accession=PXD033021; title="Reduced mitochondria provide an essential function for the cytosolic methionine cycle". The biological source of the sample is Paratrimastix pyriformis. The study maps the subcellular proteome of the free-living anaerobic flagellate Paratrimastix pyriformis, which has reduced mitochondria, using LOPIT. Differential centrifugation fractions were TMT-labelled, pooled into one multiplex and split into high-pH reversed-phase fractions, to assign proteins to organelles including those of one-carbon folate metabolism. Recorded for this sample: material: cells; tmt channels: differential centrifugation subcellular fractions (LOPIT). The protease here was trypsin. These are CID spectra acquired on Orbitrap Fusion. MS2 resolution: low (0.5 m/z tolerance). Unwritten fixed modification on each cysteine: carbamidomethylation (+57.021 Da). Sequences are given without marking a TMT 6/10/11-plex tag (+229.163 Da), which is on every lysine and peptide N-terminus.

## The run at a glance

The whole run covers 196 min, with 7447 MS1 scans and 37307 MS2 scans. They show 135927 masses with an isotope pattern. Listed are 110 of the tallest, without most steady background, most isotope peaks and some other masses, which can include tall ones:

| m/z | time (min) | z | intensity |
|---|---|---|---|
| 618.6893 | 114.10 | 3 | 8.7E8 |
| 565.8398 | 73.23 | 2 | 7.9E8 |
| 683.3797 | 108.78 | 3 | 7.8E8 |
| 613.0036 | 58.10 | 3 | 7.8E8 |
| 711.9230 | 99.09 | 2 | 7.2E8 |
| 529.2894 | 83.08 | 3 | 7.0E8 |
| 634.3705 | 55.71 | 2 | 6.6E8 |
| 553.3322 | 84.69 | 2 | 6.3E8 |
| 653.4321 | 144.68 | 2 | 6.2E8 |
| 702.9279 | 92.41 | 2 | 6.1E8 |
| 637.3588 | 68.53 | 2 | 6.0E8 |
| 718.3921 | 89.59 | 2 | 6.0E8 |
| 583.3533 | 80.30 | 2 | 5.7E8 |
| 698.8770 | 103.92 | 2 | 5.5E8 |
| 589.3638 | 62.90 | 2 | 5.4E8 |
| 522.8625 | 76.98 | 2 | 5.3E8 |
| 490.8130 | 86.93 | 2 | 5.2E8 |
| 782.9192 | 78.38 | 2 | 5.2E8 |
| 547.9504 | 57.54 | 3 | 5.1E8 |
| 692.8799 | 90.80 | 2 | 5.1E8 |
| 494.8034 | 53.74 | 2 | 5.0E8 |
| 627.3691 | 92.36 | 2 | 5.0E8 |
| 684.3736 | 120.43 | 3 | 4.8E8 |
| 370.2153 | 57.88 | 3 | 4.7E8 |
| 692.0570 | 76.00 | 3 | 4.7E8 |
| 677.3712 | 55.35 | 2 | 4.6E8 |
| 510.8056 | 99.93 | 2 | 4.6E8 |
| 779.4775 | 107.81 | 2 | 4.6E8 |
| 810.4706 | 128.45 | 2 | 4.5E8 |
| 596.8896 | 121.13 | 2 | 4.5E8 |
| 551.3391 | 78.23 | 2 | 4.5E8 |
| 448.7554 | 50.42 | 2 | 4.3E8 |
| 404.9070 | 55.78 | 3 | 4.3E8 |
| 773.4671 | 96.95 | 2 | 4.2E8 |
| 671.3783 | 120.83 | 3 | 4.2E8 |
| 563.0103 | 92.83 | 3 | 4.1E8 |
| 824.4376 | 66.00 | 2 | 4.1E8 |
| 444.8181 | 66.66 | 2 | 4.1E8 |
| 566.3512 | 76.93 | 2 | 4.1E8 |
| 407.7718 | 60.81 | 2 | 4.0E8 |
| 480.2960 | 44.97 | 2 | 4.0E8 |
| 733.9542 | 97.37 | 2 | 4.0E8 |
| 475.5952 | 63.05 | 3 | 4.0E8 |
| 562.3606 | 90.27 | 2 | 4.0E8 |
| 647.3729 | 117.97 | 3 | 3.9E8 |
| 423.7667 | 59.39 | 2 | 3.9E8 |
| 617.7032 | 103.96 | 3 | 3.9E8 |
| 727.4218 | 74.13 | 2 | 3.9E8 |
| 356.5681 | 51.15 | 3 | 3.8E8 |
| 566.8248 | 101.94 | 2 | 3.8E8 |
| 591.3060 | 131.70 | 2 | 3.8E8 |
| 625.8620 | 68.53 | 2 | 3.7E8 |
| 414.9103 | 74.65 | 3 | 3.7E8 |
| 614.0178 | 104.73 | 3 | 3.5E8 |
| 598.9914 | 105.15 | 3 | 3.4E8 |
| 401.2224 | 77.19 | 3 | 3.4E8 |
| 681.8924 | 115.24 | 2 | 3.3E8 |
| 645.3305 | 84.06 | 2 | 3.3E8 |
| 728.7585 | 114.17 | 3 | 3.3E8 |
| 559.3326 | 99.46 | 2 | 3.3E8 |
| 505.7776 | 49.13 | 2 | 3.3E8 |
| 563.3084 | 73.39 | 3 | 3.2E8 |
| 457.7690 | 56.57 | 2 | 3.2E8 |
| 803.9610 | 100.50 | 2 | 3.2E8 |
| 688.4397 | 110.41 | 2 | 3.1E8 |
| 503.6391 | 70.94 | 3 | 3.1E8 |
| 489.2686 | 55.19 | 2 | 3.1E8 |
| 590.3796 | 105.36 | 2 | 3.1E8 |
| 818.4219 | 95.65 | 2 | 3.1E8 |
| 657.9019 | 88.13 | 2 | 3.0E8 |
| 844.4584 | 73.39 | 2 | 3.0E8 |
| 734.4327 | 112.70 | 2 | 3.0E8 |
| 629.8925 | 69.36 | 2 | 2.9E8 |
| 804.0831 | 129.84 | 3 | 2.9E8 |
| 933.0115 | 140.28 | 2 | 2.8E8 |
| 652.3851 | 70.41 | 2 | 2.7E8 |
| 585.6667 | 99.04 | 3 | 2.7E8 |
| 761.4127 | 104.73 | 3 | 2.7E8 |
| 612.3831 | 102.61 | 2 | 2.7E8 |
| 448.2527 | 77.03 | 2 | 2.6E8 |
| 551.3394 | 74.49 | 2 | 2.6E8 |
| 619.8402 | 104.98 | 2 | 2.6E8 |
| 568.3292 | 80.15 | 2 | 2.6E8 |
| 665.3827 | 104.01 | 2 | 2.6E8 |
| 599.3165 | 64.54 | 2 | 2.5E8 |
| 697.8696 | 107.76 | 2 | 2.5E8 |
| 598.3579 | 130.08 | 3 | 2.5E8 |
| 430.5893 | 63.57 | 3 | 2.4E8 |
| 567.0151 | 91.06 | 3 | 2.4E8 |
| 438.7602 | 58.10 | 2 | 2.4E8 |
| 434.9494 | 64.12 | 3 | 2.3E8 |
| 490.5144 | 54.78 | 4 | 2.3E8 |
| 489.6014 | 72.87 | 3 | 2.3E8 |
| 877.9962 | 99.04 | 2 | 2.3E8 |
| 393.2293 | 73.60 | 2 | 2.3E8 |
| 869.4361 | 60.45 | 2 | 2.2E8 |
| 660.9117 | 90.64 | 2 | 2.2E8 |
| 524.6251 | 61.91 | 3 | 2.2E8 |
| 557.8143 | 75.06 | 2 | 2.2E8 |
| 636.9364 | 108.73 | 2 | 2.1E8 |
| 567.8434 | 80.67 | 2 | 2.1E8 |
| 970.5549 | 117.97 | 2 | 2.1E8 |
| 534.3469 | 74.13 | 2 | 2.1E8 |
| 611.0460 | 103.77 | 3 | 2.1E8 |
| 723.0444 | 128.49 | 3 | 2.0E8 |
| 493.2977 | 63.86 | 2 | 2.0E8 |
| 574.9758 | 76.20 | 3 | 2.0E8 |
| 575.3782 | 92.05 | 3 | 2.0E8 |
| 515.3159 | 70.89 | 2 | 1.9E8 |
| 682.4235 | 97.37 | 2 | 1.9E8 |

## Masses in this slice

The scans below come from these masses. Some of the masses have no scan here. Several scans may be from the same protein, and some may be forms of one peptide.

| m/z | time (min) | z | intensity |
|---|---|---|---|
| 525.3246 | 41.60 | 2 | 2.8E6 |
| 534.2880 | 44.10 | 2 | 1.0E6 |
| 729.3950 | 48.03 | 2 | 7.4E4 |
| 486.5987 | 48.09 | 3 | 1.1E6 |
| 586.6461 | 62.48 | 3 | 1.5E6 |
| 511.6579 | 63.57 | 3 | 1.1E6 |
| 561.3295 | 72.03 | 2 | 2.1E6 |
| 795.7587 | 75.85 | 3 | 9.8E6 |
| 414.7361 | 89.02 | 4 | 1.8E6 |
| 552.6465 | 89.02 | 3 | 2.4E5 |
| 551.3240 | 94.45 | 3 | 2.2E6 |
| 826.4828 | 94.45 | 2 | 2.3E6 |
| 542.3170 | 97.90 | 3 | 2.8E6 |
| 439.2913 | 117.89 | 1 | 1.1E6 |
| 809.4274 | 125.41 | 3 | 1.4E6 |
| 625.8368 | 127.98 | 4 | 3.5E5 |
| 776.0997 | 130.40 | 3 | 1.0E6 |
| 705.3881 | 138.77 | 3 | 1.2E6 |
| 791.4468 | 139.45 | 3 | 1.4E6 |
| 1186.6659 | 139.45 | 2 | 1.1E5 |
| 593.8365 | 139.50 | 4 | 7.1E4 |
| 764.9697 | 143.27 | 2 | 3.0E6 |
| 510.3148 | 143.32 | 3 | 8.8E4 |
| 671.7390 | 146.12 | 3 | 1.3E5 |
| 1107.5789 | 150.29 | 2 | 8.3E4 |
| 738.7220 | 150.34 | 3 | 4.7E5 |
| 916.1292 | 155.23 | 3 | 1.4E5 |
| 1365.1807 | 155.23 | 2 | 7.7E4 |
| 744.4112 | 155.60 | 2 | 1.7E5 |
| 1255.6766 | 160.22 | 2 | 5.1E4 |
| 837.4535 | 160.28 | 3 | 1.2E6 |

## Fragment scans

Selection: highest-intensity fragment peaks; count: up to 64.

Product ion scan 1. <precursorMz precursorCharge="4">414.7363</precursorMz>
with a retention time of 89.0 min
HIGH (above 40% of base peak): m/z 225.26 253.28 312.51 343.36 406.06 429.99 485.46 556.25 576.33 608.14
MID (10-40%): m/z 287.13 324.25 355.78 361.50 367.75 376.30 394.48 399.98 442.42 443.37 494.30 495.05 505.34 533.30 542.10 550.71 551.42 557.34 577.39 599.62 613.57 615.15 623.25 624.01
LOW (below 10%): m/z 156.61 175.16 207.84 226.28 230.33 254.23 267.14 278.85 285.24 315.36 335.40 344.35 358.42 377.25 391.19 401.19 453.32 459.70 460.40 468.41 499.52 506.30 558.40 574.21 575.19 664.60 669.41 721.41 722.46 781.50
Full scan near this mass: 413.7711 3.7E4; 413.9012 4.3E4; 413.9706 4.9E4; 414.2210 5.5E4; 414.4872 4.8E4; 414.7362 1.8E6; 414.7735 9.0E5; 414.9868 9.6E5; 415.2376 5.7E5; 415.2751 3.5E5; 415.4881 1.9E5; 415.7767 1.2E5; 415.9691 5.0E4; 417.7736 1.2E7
Putative peptide: LVNLEHFYVHR
Reliability: 99%
Protein: Uncharacterized protein (PAPYR_3386, A0ABQ8UPI9)
Peaks accounted for: 175.16: y1, 287.13: y6^3, 312.51: y2, 315.36: a1, 343.36: b1, 361.50: y5^2, 367.75: y8^3, 399.98: b5^2, 429.99: y6^2, 442.42: b2, 443.37: b2 isotope, 468.41: b6^2, 494.30: y7^2, 542.10: b7^2 or y8-H2O^2, 550.71: y8^2, 556.25: b3 or y4-H2O, 574.21: y4, 575.19: y4 isotope, 608.14: y9^2, 669.41: b4, 721.41: y5, 722.46: y5 isotope

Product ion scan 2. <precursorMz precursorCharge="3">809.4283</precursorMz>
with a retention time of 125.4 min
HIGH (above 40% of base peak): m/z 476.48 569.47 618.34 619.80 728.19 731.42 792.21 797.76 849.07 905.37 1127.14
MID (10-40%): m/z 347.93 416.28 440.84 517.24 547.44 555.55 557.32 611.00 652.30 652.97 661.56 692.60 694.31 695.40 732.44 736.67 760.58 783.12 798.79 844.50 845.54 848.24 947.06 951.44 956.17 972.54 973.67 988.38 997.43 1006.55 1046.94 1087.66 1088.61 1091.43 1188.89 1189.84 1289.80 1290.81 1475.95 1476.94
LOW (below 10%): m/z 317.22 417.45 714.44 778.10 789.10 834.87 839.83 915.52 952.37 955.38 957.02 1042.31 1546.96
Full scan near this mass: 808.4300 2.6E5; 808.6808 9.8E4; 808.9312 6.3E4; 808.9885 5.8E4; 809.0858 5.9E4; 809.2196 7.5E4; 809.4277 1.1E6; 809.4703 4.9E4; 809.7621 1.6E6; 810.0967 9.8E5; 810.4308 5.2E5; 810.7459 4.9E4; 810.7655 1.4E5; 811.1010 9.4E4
Putative peptide: EPTHWAWTTDQILTTVAAR
Reliability: 99%
Protein: Uncharacterized protein (PAPYR_12597, A0ABQ8U1M0)
Peaks accounted for: 317.22: y3, 347.93: b4^2, 416.28: y4, 440.84: b5^2, 476.48: b6^2, 517.24: y5, 557.32: b3, 569.47: b7^2, 618.34: y6, 619.80: b8^2, 661.56: b9-H2O^2, 694.31: b4, 695.40: b4 isotope, 714.44: y7-NH3, 728.19: b10^2, 731.42: y7, 732.44: y7 isotope, 792.21: b11^2, 844.50: y8, 845.54: y8 isotope, 848.24: b12^2, 905.37: b13^2, 951.44: b6, 952.37: b6 isotope, 955.38: b14^2, 972.54: y9, 973.67: y9 isotope, 1087.66: y10, 1088.61: y10 isotope, 1091.43: b17^2, 1289.80: y12, 1546.96: y14

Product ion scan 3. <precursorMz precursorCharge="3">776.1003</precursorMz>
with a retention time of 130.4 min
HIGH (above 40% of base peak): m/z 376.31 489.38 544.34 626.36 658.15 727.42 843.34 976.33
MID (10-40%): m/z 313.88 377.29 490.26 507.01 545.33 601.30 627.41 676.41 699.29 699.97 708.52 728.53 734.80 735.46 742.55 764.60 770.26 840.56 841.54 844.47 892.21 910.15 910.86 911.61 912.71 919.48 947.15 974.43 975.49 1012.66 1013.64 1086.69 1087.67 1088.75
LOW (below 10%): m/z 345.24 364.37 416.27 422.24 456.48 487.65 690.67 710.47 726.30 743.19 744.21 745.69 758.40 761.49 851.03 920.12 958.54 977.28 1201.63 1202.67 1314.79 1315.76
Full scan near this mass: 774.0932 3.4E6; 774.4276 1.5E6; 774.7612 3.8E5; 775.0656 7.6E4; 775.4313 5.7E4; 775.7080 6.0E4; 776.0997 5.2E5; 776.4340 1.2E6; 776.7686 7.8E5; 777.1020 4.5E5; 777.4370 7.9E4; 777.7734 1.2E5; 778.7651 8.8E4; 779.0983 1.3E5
Putative peptide: DAQPSDMLNLTALTHLK
Reliability: 99%
Protein: Uncharacterized protein (PAPYR_3386, A0ABQ8UPI9)
Peaks accounted for: 313.88: y3^2, 345.24: b1, 364.37: y4^2, 376.31: y1, 377.29: y1 isotope, 416.27: b2, 422.24: b6^2, 456.48: y6^2, 489.38: y2, 490.26: y2 isotope, 507.01: y7^2, 544.34: b3 or b8^2, 601.30: b9^2, 626.36: y3, 627.41: y3 isotope, 658.15: b10^2, 708.52: b11^2, 727.42: y4, 728.53: y4 isotope, 742.55: y11^2, 770.26: precursor-H2O^3, 840.56: y5, 841.54: y5 isotope, 843.34: b6 or y13^2, 851.03: b14^2, 892.21: y14^2, 911.61: y6, 912.71: y6 isotope, 919.48: b15^2, 947.15: y15-H2O^2, 974.43: b7, 976.33: b16^2, 1012.66: y7, 1013.64: y7 isotope, 1087.67: b8, 1088.75: b8 isotope, 1201.63: b9, 1202.67: b9 isotope, 1314.79: b10, 1315.76: b10 isotope

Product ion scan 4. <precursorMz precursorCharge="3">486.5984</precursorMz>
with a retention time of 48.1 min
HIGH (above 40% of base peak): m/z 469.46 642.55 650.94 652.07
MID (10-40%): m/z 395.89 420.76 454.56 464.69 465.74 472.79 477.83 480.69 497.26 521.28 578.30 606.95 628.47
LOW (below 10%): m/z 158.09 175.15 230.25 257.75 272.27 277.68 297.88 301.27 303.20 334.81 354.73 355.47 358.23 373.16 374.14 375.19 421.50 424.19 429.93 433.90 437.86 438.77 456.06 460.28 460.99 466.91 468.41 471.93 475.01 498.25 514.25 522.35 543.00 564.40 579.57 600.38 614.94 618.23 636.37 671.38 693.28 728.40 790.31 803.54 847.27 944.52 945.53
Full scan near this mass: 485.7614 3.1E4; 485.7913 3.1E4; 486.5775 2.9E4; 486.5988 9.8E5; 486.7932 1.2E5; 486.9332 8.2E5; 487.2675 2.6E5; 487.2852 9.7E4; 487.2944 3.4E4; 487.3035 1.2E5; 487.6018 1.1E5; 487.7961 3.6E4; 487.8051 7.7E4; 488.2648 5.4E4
Putative peptide: AGRPGPGDFAGAR
Reliability: 99%
Protein: Uncharacterized protein (PAPYR_3386, A0ABQ8UPI9)
Peaks accounted for: 158.09: y1-NH3, 175.15: y1, 257.75: b3^2, 301.27: b1, 303.20: y3, 358.23: b2, 395.89: y8^2, 424.19: y9^2, 469.46: b8^2, 472.79: y10^2, 480.69: precursor-H2O^3, 497.26: b3-NH3, 498.25: b3-NH3 isotope, 514.25: b3, 521.28: y5, 522.35: y5 isotope, 543.00: b9^2, 578.30: b10^2, 606.95: b11^2, 636.37: y6, 642.55: b12^2, 693.28: y7, 790.31: y8, 847.27: y9, 944.52: y10, 945.53: y10 isotope

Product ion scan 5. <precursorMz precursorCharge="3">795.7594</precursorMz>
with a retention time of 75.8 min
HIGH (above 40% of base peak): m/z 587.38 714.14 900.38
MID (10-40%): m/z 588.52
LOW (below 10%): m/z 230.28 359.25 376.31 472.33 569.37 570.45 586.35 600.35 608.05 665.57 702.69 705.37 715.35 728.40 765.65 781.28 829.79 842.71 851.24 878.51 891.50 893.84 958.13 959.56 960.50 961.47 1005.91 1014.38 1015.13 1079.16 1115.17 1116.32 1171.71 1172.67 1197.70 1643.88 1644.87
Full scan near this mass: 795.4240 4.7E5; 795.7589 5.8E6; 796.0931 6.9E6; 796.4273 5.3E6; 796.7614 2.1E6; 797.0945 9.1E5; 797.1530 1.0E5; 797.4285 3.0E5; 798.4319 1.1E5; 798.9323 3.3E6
Putative peptide: ELQQGCLRPDGTVDPNK
Reliability: 99%
Protein: COP9 signalosome complex subunit 2 (PAPYR_6561, A0ABQ8UHK6)
Peaks accounted for: 359.25: b1, 376.31: y1, 587.38: y3, 588.52: y3 isotope, 600.35: b3, 608.05: b8^2, 714.14: b10^2, 728.40: b4, 900.38: b14^2, 959.56: y7, 960.50: y7 isotope, 1014.38: y16^2, 1171.71: y9, 1172.67: y9 isotope

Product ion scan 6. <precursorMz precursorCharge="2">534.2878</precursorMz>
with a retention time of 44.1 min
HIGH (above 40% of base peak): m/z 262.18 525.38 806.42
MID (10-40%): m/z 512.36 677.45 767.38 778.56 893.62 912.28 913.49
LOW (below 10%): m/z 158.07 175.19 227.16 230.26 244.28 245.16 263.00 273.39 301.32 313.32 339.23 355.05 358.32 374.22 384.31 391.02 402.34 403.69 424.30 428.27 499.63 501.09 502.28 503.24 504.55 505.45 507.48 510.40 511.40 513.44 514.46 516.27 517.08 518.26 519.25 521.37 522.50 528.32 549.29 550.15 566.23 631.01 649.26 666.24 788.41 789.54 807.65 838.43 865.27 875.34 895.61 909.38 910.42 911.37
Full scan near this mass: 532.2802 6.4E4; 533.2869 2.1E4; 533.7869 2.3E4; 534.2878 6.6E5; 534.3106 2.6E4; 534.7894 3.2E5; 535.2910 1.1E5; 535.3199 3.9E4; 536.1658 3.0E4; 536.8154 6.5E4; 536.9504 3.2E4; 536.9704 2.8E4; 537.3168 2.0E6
Putative peptide: ATFQESR
Reliability: 99%
Protein: Uncharacterized protein (PAPYR_3386, A0ABQ8UPI9)
Peaks accounted for: 158.07: y1-NH3, 175.19: y1, 245.16: y2-NH3, 262.18: y2, 301.32: b1, 402.34: b2, 502.28: y4-NH3, 503.24: y4-NH3 isotope, 519.25: y4, 521.37: a3, 525.38: precursor-H2O^2, 549.29: b3, 550.15: b3 isotope, 649.26: y5-NH3, 677.45: b4, 767.38: y6, 788.41: b5-H2O, 789.54: b5-H2O isotope, 806.42: b5, 893.62: b6

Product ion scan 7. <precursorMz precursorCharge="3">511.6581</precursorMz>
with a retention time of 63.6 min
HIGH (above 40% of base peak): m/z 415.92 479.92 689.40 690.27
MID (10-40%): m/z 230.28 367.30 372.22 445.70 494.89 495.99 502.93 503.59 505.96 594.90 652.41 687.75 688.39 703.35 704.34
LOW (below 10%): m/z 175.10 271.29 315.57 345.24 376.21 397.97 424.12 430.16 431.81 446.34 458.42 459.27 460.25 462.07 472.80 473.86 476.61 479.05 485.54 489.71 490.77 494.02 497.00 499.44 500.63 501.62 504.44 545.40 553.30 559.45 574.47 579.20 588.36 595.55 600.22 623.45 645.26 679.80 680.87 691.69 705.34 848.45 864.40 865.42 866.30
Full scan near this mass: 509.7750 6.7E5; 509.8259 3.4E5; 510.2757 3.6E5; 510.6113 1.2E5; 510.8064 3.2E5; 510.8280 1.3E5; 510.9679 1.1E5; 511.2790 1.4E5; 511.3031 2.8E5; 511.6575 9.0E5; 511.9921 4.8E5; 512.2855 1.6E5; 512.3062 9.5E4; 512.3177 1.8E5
Putative peptide: LYARLSRVGLR
Reliability: 90%
Protein: SH3 domain-containing protein (PAPYR_10013, A0ABQ8U6Z3)
Peaks accounted for: 175.10: y1, 345.24: y3, 367.30: b4^2, 415.92: b9^3, 545.40: b7^2, 594.90: b8^2, 623.45: b9^2

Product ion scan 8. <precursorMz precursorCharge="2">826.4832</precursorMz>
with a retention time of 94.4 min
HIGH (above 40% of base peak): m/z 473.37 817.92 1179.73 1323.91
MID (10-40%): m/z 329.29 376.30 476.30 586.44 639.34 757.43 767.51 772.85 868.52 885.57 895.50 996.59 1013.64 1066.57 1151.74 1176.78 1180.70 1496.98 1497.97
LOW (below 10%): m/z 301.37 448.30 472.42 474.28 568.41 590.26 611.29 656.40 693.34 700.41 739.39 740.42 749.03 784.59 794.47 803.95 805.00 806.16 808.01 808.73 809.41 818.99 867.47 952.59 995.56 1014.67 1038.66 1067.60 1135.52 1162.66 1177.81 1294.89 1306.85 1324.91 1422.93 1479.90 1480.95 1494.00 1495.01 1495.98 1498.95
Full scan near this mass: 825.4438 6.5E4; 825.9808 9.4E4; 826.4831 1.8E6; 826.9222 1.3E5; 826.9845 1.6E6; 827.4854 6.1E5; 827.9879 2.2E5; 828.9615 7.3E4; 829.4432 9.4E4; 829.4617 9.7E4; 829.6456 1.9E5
Putative peptide: VFYQQGNLPK
Reliability: 99%
Protein: Uncharacterized protein (PAPYR_12597, A0ABQ8U1M0)
Peaks accounted for: 301.37: a1, 329.29: b1, 376.30: y1, 448.30: a2, 473.37: y2, 474.28: y2 isotope, 476.30: b2, 568.41: y3-H2O, 586.44: y3, 639.34: b3, 700.41: y4, 739.39: a4, 757.43: y5, 767.51: b4, 817.92: precursor-H2O^2, 868.52: y6-NH3, 885.57: y6, 895.50: b5, 952.59: b6, 996.59: y7-NH3, 1013.64: y7, 1014.67: y7 isotope, 1038.66: a7, 1066.57: b7, 1067.60: b7 isotope, 1151.74: a8, 1162.66: b8-NH3, 1176.78: y8, 1177.81: y8 isotope, 1179.73: b8, 1180.70: b8 isotope, 1323.91: y9, 1324.91: y9 isotope

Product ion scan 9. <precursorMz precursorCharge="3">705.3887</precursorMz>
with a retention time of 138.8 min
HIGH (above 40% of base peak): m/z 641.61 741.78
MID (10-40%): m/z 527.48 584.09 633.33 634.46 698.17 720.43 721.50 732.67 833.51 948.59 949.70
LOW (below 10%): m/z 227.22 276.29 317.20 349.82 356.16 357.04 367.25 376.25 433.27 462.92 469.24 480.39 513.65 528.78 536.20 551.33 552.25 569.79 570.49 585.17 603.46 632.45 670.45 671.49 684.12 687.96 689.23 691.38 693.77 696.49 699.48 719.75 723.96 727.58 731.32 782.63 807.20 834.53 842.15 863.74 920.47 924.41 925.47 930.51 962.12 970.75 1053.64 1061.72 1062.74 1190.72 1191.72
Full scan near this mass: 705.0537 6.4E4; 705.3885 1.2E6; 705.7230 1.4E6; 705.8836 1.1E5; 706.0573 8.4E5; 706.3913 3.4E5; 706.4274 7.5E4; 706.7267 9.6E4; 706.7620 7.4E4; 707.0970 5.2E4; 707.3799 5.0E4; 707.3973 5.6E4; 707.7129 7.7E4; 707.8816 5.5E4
Putative peptide: HIAFPEELDLSPFLTR
Reliability: 99%
Protein: ubiquitinyl hydrolase 1 (PAPYR_9203, A0ABQ8UD28)
Peaks accounted for: 462.92: b6^2, 480.39: b2, 527.48: b7^2, 551.33: b3, 552.25: b3 isotope, 584.09: b8^2, 632.45: b9-H2O^2, 633.33: y5, 634.46: y5 isotope, 641.61: b9^2, 698.17: b10^2, 699.48: precursor-H2O^3, 720.43: y6, 721.50: y6 isotope, 732.67: b11-H2O^2, 741.78: b11^2, 782.63: y13^2, 833.51: y7, 834.53: y7 isotope, 920.47: b14^2, 948.59: y8, 949.70: y8 isotope, 970.75: b15^2, 1061.72: y9, 1062.74: y9 isotope

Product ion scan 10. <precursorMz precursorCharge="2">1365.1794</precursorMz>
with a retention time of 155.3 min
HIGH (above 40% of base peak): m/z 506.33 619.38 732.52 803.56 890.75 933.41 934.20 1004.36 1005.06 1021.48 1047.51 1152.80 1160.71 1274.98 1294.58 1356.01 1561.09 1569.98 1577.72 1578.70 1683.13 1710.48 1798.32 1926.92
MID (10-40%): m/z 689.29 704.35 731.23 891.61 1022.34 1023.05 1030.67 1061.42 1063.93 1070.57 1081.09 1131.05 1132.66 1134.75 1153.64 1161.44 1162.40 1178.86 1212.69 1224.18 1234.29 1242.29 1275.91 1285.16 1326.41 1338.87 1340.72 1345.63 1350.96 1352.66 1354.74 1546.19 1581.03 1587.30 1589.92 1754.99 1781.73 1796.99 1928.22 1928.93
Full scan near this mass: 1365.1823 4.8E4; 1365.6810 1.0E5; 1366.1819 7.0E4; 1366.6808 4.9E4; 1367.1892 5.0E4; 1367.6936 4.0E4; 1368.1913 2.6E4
Putative peptide: YLILASMMSQSDINPMTAQETR
Reliability: 99%
Protein: COP9 signalosome complex subunit 2 (PAPYR_6561, A0ABQ8UHK6)
Peaks accounted for: 506.33: b2, 619.38: b3, 704.35: a4, 732.52: b4, 803.56: b5, 890.75: b6, 933.41: y8, 1021.48: b7, 1022.34: b7 isotope, 1047.51: y9, 1134.75: b8-H2O, 1152.80: b8, 1153.64: b8 isotope, 1160.71: y10, 1350.96: b10-NH3, 1356.01: precursor-H2O^2, 1569.98: b12, 1577.72: y14, 1578.70: y14 isotope, 1796.99: b14, 1926.92: y17

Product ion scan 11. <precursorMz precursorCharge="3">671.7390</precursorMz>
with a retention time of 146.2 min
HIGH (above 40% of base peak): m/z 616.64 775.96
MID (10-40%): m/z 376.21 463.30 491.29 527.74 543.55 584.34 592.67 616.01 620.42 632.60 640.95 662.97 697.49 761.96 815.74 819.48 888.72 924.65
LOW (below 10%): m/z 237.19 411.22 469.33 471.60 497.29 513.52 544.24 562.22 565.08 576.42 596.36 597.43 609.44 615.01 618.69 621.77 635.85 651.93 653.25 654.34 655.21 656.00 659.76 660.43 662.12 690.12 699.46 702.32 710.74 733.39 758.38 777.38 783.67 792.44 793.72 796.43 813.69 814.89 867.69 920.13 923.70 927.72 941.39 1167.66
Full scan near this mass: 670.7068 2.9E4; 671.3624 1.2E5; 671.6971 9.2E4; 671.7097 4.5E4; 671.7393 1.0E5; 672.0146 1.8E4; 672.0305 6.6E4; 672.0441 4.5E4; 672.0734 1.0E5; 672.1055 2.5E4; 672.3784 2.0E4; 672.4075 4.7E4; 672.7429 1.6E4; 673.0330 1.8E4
Putative peptide: IDQINQILILEDK
Reliability: 99%
Protein: COP9 signalosome complex subunit 2 (PAPYR_6561, A0ABQ8UHK6)
Peaks accounted for: 376.21: y1, 491.29: y2, 527.74: b7^2 or y7-H2O^2, 584.34: b8^2, 620.42: y3, 640.95: b9^2, 697.49: b10^2, 699.46: b4, 733.39: y4, 761.96: b11^2, 796.43: b5-NH3, 819.48: b12^2, 941.39: b6, 1167.66: b8

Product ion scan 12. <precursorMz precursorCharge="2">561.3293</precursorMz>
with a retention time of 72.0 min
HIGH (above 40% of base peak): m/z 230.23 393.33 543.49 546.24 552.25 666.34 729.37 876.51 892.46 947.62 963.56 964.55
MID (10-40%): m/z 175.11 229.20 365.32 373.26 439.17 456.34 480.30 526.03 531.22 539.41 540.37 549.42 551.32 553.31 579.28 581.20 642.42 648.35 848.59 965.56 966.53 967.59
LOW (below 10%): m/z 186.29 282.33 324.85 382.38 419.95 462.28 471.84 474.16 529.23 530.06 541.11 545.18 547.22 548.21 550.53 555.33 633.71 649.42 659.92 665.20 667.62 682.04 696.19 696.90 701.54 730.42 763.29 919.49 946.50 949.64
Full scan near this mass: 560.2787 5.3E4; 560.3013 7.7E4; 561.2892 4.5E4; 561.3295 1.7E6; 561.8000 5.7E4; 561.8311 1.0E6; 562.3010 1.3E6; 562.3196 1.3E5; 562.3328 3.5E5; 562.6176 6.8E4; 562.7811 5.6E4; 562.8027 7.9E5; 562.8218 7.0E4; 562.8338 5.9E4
Putative peptide: YSVSPLAR
Reliability: 99%
Protein: Dipeptidyl peptidase IV (CD26) (PAPYR_7888, A0ABQ8UBU6)
Peaks accounted for: 175.11: y1, 365.32: a1 or y7^2, 393.33: b1, 456.34: y4, 462.28: b2-H2O, 480.30: b2, 543.49: y5, 551.32: a3, 552.25: precursor-H2O^2, 579.28: b3, 642.42: y6, 648.35: b4-H2O, 649.42: b4-H2O isotope, 666.34: b4, 729.37: y7, 730.42: y7 isotope, 763.29: b5, 876.51: b6, 947.62: b7

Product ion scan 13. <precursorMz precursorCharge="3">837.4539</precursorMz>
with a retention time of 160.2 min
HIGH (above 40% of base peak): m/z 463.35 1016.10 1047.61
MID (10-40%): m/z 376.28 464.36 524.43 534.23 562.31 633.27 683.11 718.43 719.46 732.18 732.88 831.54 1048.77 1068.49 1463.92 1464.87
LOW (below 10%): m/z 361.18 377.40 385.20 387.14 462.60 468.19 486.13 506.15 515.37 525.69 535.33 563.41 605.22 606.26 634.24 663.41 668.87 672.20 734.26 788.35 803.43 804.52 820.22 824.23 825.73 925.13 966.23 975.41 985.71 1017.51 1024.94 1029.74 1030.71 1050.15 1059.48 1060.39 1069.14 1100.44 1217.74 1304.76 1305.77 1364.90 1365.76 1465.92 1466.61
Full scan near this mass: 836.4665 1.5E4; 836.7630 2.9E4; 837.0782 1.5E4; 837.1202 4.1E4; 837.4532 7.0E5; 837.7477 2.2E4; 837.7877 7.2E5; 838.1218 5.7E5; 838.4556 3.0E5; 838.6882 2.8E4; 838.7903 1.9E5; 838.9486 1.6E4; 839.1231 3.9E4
Putative peptide: MPFLIPCEFVPTDATVSK
Reliability: 99%
Protein: Uncharacterized protein (PAPYR_8357, A0ABQ8UE69)
Peaks accounted for: 361.18: b1, 376.28: y1, 377.40: y1 isotope, 463.35: y2, 464.36: y2 isotope, 524.43: y8^2, 562.31: y3, 563.41: y3 isotope, 605.22: b3, 606.26: b3 isotope, 663.41: y4, 683.11: b9^2, 718.43: b4, 719.46: b4 isotope, 732.88: b10^2, 1024.94: b16^2, 1047.61: y8, 1048.77: y8 isotope, 1068.49: b17^2, 1217.74: b8, 1463.92: b10

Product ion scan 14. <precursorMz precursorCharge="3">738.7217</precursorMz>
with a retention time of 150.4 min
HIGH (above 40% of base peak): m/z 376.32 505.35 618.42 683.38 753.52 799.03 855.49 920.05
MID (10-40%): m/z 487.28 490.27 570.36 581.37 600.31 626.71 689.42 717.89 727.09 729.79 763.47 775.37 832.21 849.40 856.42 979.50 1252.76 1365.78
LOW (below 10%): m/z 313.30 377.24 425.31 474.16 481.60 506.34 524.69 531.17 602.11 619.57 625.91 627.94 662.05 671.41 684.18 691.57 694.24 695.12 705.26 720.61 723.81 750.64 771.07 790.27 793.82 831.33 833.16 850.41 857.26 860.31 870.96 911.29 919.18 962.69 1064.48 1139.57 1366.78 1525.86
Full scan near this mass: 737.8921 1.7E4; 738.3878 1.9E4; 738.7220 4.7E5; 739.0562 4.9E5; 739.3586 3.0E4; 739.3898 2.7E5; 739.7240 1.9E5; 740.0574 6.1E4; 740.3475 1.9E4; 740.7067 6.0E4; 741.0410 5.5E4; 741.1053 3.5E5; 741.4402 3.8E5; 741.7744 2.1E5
Putative peptide: SCNALGFCLLCALEK
Reliability: 99%
Protein: ubiquitinyl hydrolase 1 (PAPYR_9203, A0ABQ8UD28)
Peaks accounted for: 376.32: y1, 377.24: y1 isotope, 425.31: y5^2, 487.28: y2-H2O, 490.27: b7^2, 505.35: y2, 506.34: y2 isotope, 570.36: b8^2, 600.31: y3-H2O, 618.42: y3, 619.57: y3 isotope, 626.71: b9^2, 671.41: y4-H2O, 683.38: b10^2, 689.42: y4, 720.61: y10^2, 763.47: b11^2, 775.37: b5, 799.03: b12^2, 849.40: y5, 850.41: y5 isotope, 855.49: b13^2, 920.05: b14^2, 962.69: y6, 979.50: b7, 1139.57: b8, 1252.76: b9, 1365.78: b10, 1366.78: b10 isotope, 1525.86: b11

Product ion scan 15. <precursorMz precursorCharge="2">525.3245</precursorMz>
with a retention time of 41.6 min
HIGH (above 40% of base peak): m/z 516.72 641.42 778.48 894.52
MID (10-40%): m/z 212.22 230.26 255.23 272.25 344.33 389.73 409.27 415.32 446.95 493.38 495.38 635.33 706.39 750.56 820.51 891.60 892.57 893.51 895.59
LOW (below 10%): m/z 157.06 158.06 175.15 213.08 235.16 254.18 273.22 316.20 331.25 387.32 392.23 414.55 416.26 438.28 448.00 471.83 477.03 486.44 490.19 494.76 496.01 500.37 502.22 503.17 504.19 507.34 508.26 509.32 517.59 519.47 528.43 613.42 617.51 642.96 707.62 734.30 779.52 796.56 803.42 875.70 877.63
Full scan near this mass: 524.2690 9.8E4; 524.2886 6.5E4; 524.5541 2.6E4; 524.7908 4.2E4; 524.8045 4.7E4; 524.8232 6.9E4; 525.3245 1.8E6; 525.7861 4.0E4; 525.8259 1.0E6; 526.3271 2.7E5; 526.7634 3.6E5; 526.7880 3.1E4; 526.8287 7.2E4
Putative peptide: NALIHPR
Reliability: 99%
Protein: COP9 signalosome complex subunit 2 (PAPYR_6561, A0ABQ8UHK6)
Peaks accounted for: 157.06: y1-H2O, 158.06: y1-NH3, 175.15: y1, 254.18: y2-H2O, 255.23: y2-NH3, 272.25: y2, 316.20: a1, 344.33: b1, 387.32: a2, 389.73: b5^2, 392.23: y3-NH3, 409.27: y3, 415.32: b2, 416.26: b2 isotope, 500.37: a3, 516.72: precursor-H2O^2, 528.43: b3, 613.42: a4, 635.33: y5, 641.42: b4, 706.39: y6, 750.56: a5, 778.48: b5, 779.52: b5 isotope, 875.70: b6

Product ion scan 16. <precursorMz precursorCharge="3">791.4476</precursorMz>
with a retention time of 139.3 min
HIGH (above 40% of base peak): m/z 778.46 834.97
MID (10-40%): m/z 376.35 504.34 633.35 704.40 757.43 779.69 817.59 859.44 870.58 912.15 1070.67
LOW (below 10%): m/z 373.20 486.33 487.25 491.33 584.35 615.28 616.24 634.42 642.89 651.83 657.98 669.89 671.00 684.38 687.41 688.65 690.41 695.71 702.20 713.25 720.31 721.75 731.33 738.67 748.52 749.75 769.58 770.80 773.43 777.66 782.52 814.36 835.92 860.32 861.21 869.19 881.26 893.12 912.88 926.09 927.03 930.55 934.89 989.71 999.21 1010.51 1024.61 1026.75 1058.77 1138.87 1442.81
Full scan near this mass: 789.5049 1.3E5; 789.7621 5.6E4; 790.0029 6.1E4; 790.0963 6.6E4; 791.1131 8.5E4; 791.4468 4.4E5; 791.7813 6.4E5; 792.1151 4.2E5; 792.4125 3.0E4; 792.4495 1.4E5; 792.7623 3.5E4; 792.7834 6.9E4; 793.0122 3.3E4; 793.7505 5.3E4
Putative peptide: TIDATQPNPFQLLAEQK
Reliability: 99%
Protein: ubiquitinyl hydrolase 1 (PAPYR_9203, A0ABQ8UD28)
Peaks accounted for: 376.35: y1, 486.33: y2-H2O, 487.25: y2-NH3, 504.34: y2, 584.35: b9^2, 633.35: y3, 634.42: y3 isotope, 651.83: y9^2, 657.98: b10^2, 687.41: y4-NH3, 704.40: y4, 721.75: b11^2, 731.33: b5, 757.43: y11^2, 778.46: b12^2, 817.59: y5, 834.97: b13^2, 859.44: b6, 860.32: b6 isotope, 870.58: b14^2, 930.55: y6, 999.21: b16^2, 1058.77: y7, 1070.67: b8, 1442.81: b11

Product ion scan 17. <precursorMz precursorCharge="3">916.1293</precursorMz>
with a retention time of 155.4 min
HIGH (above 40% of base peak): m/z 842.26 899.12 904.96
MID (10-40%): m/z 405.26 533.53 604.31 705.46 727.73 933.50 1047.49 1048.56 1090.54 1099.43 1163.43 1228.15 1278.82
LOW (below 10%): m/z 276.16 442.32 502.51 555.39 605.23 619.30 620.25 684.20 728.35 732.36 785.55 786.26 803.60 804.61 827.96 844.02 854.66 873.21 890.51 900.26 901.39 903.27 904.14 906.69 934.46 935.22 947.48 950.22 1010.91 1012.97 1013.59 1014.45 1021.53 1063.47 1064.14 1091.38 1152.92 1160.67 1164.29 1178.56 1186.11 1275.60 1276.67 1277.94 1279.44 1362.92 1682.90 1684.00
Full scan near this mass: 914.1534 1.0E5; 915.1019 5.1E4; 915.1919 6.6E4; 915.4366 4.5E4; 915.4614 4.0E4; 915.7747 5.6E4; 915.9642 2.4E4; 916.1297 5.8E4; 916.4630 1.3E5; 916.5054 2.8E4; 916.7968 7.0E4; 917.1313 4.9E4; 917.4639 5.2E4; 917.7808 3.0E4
Putative peptide: YLILASMMSQSDINPM[+15.9949]TAQETR isolated at M+1
Reliability: 70%
Runners-up: YLILASMM[+15.9949]SQSDINPMTAQETR isolated at M+1, probability 15%; something unlisted, probability 15%
Positional isomers that this scan does not fully resolve.
Protein: COP9 signalosome complex subunit 2 (PAPYR_6561, A0ABQ8UHK6)
Peaks accounted for (best match): 276.16: y2, 405.26: y3, 533.53: y4, 604.31: y5, 605.23: y5 isotope, 619.30: b3, 705.46: y6, 727.73: b11^2, 732.36: b4, 803.60: b5, 842.26: b13^2, 899.12: b14^2, 947.48: b15^2, 1063.47: y9, 1064.14: y19^2, 1682.90: b13, 1684.00: b13 isotope

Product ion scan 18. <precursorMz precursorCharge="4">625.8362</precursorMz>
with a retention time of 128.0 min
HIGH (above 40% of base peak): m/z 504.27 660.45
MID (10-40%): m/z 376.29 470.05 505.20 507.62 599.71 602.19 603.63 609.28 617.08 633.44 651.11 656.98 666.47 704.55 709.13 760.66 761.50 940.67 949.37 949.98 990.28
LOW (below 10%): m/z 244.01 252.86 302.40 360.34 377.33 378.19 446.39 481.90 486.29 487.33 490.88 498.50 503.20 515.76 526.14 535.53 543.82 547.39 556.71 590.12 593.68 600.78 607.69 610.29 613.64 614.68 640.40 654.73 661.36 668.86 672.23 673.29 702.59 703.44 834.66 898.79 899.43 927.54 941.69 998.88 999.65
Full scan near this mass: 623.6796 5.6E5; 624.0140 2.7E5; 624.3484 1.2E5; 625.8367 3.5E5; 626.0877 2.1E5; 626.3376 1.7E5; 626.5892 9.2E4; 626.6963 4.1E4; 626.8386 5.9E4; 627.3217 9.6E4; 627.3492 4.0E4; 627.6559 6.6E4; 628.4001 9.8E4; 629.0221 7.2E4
Putative peptide: QEDAHEFLHAIFETVQK
Reliability: 99%
Protein: ubiquitinyl hydrolase 1 (PAPYR_9203, A0ABQ8UD28)
Peaks accounted for: 376.29: y1, 377.33: y1 isotope, 446.39: b9^3, 504.27: y2, 505.20: y2 isotope, 602.19: b3, 603.63: y3, 633.44: b14^3, 668.86: b9^2, 673.29: b4, 704.55: y4 or b10^2, 709.13: b16^3 or y16-H2O^3, 834.66: b12^2, 899.43: b13^2, 940.67: b14-H2O^2, 949.37: b14^2, 990.28: b15-H2O^2

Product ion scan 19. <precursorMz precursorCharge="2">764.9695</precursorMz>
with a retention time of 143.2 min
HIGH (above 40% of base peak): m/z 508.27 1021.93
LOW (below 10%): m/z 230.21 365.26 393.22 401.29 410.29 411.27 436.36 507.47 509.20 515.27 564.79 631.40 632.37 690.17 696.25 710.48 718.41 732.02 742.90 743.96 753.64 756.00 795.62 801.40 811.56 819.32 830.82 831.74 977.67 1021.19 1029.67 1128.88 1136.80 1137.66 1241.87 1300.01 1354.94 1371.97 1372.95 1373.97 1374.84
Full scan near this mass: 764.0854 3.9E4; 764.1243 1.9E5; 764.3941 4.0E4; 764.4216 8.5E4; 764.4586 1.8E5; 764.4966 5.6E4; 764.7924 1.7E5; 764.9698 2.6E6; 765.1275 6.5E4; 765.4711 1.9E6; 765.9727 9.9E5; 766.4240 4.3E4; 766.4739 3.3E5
Putative peptide: YDPITPLVLLR
Reliability: 99%
Protein: Uncharacterized protein (PAPYR_8357, A0ABQ8UE69)
Peaks accounted for: 365.26: a1, 393.22: b1, 508.27: b2, 509.20: b2 isotope, 710.48: y6, 718.41: b4, 756.00: precursor-H2O^2, 801.40: b5-H2O, 811.56: y7, 819.32: b5, 1021.93: y9, 1029.67: b7, 1128.88: b8, 1136.80: y10, 1137.66: y10 isotope, 1241.87: b9, 1354.94: b10

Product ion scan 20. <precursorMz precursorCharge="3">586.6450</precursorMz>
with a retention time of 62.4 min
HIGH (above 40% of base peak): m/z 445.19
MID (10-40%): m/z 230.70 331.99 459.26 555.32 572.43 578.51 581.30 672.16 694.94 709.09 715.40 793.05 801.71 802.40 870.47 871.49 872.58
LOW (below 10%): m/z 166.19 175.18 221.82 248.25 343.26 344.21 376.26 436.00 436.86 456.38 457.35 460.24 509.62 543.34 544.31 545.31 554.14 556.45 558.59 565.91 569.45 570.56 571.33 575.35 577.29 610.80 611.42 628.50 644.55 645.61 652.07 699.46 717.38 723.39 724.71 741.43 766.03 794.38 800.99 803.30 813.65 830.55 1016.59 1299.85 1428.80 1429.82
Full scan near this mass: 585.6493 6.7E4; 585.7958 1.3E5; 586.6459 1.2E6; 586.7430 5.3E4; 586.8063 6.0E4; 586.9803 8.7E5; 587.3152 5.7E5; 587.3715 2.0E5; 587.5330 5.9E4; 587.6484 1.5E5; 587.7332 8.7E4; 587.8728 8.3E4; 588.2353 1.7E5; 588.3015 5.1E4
Putative peptide: LISPTEPESDERR
Reliability: 95%
Protein: Uncharacterized protein (PAPYR_3386, A0ABQ8UPI9)
Peaks accounted for: 166.19: y2^2, 175.18: y1, 230.70: y3^2, 331.99: y5^2, 343.26: b1, 445.19: y7^2, 456.38: b2, 543.34: b3, 575.35: y4, 652.07: y11^2, 723.39: b5-H2O, 741.43: b5, 870.47: b6, 871.49: y7-NH3, 872.58: y7-NH3 isotope

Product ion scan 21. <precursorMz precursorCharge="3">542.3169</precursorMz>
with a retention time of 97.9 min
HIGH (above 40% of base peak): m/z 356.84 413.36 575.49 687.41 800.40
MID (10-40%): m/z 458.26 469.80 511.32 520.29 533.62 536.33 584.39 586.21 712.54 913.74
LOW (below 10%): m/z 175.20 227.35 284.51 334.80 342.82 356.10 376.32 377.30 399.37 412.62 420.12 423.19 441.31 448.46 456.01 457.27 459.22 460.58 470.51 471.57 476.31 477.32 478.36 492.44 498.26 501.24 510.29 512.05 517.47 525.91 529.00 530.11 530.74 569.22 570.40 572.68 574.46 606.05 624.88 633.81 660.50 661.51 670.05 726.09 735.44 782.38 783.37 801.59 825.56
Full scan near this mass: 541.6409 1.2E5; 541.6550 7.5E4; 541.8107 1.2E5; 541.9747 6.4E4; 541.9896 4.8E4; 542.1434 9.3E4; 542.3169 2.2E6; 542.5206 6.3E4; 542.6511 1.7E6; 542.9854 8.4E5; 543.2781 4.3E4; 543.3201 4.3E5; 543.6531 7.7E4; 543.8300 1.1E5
Putative peptide: FVVHLLTQPGER
Reliability: 99%
Protein: Uncharacterized protein (PAPYR_8357, A0ABQ8UE69)
Peaks accounted for: 175.20: y1, 356.84: b4^2, 413.36: b5^2, 441.31: y4-NH3, 458.26: y4, 459.22: y4 isotope, 469.80: b6^2, 476.31: b2, 511.32: b7-H2O^2, 520.29: b7^2, 525.91: y9^2, 536.33: precursor-H2O^3, 575.49: b3 or y10^2, 584.39: b8^2, 586.21: y5, 624.88: y11^2, 687.41: y6, 712.54: b4, 726.09: b11^2, 800.40: y7, 801.59: y7 isotope, 825.56: b5, 913.74: y8

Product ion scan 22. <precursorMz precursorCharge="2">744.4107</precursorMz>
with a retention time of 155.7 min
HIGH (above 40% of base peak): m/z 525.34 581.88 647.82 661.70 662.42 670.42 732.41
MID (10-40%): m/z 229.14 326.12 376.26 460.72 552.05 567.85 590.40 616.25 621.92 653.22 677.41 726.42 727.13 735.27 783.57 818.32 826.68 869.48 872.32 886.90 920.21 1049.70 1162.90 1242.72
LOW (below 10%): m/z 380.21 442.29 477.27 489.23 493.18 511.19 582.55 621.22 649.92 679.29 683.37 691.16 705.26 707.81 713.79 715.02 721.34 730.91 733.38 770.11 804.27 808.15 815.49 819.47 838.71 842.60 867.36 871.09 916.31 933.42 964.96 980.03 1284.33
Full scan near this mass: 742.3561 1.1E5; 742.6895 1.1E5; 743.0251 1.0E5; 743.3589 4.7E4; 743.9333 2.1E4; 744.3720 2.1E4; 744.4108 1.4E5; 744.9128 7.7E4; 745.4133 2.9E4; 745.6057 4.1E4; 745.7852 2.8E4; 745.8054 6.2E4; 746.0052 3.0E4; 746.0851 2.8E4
Putative peptide: LVIDLHELCF
Reliability: 99%
Protein: Uncharacterized protein (PAPYR_3386, A0ABQ8UPI9)
Peaks accounted for: 326.12: y2, 442.29: b2, 525.34: b7^2, 581.88: b8^2, 661.70: b9^2, 670.42: b4, 705.26: y5, 735.27: precursor-H2O^2, 783.57: b5, 818.32: y6, 819.47: y6 isotope, 933.42: y7, 1049.70: b7, 1162.90: b8

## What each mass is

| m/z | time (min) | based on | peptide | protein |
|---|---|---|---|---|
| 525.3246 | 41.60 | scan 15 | NALIHPR | COP9 signalosome complex subunit 2 (A0ABQ8UHK6) |
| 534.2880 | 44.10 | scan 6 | ATFQESR | Uncharacterized protein (A0ABQ8UPI9) |
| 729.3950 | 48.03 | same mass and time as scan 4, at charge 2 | AGRPGPGDFAGAR | Uncharacterized protein (A0ABQ8UPI9) |
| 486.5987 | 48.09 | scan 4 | AGRPGPGDFAGAR | Uncharacterized protein (A0ABQ8UPI9) |
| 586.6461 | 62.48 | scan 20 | LISPTEPESDERR | Uncharacterized protein (A0ABQ8UPI9) |
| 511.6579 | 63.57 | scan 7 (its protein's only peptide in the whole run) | LYARLSRVGLR | SH3 domain-containing protein (A0ABQ8U6Z3) (rests on one peptide) |
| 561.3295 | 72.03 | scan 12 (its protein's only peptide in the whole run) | YSVSPLAR | Dipeptidyl peptidase IV (CD26) (A0ABQ8UBU6) (rests on one peptide) |
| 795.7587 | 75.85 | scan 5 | ELQQGCLRPDGTVDPNK | COP9 signalosome complex subunit 2 (A0ABQ8UHK6) |
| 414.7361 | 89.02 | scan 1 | LVNLEHFYVHR | Uncharacterized protein (A0ABQ8UPI9) |
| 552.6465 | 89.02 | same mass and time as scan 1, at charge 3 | LVNLEHFYVHR | Uncharacterized protein (A0ABQ8UPI9) |
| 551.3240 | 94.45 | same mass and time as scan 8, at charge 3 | VFYQQGNLPK | Uncharacterized protein (A0ABQ8U1M0) |
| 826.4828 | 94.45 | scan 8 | VFYQQGNLPK | Uncharacterized protein (A0ABQ8U1M0) |
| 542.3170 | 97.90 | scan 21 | FVVHLLTQPGER | Uncharacterized protein (A0ABQ8UE69) |
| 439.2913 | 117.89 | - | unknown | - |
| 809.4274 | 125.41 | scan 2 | EPTHWAWTTDQILTTVAAR | Uncharacterized protein (A0ABQ8U1M0) |
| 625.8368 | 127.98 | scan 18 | QEDAHEFLHAIFETVQK | ubiquitinyl hydrolase 1 (A0ABQ8UD28) |
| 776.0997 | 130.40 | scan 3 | DAQPSDMLNLTALTHLK | Uncharacterized protein (A0ABQ8UPI9) |
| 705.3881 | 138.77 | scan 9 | HIAFPEELDLSPFLTR | ubiquitinyl hydrolase 1 (A0ABQ8UD28) |
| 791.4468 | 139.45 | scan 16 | TIDATQPNPFQLLAEQK | ubiquitinyl hydrolase 1 (A0ABQ8UD28) |
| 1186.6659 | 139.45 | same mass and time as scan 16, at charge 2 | TIDATQPNPFQLLAEQK | ubiquitinyl hydrolase 1 (A0ABQ8UD28) |
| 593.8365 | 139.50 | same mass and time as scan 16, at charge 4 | TIDATQPNPFQLLAEQK | ubiquitinyl hydrolase 1 (A0ABQ8UD28) |
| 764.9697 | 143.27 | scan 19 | YDPITPLVLLR | Uncharacterized protein (A0ABQ8UE69) |
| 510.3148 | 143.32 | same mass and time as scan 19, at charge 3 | YDPITPLVLLR | Uncharacterized protein (A0ABQ8UE69) |
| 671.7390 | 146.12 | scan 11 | IDQINQILILEDK | COP9 signalosome complex subunit 2 (A0ABQ8UHK6) |
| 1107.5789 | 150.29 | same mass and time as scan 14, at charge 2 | SCNALGFCLLCALEK | ubiquitinyl hydrolase 1 (A0ABQ8UD28) |
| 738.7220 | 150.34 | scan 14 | SCNALGFCLLCALEK | ubiquitinyl hydrolase 1 (A0ABQ8UD28) |
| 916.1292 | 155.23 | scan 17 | YLILASMMSQSDINPM[+15.9949]TAQETR isolated at M+1 (site uncertain) | COP9 signalosome complex subunit 2 (A0ABQ8UHK6) |
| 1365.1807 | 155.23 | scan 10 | YLILASMMSQSDINPMTAQETR | COP9 signalosome complex subunit 2 (A0ABQ8UHK6) |
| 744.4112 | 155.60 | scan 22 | LVIDLHELCF | Uncharacterized protein (A0ABQ8UPI9) |
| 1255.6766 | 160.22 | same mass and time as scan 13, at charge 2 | MPFLIPCEFVPTDATVSK | Uncharacterized protein (A0ABQ8UE69) |
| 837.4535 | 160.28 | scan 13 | MPFLIPCEFVPTDATVSK | Uncharacterized protein (A0ABQ8UE69) |

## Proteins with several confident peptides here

- Scans 1, 3, 4, 6, 20 and 22: 6 peptides of Uncharacterized protein (PAPYR_3386, A0ABQ8UPI9). These scans cover residues 40-49, 114-124, 127-143, 173-192 and 255-267 of its 334 residues.
- Scans 2 and 8: 2 peptides of Uncharacterized protein (PAPYR_12597, A0ABQ8U1M0). These scans cover residues 39-48 and 145-163 of its 247 residues.
- Scans 5, 10, 11, 15 and 17: 4 peptides of COP9 signalosome complex subunit 2 (PAPYR_6561, A0ABQ8UHK6). These scans cover residues 329-345, 381-387, 434-455 and 559-571 of its 600 residues.
- Scans 9, 14, 16 and 18: 4 peptides of ubiquitinyl hydrolase 1 (PAPYR_9203, A0ABQ8UD28). These scans cover residues 115-129, 165-181, 362-377 and 1142-1158 of its 1225 residues.
- Scans 13, 19 and 21: 3 peptides of Uncharacterized protein (PAPYR_8357, A0ABQ8UE69). These scans cover residues 600-611, 801-811 and 973-990 of its 1000 residues.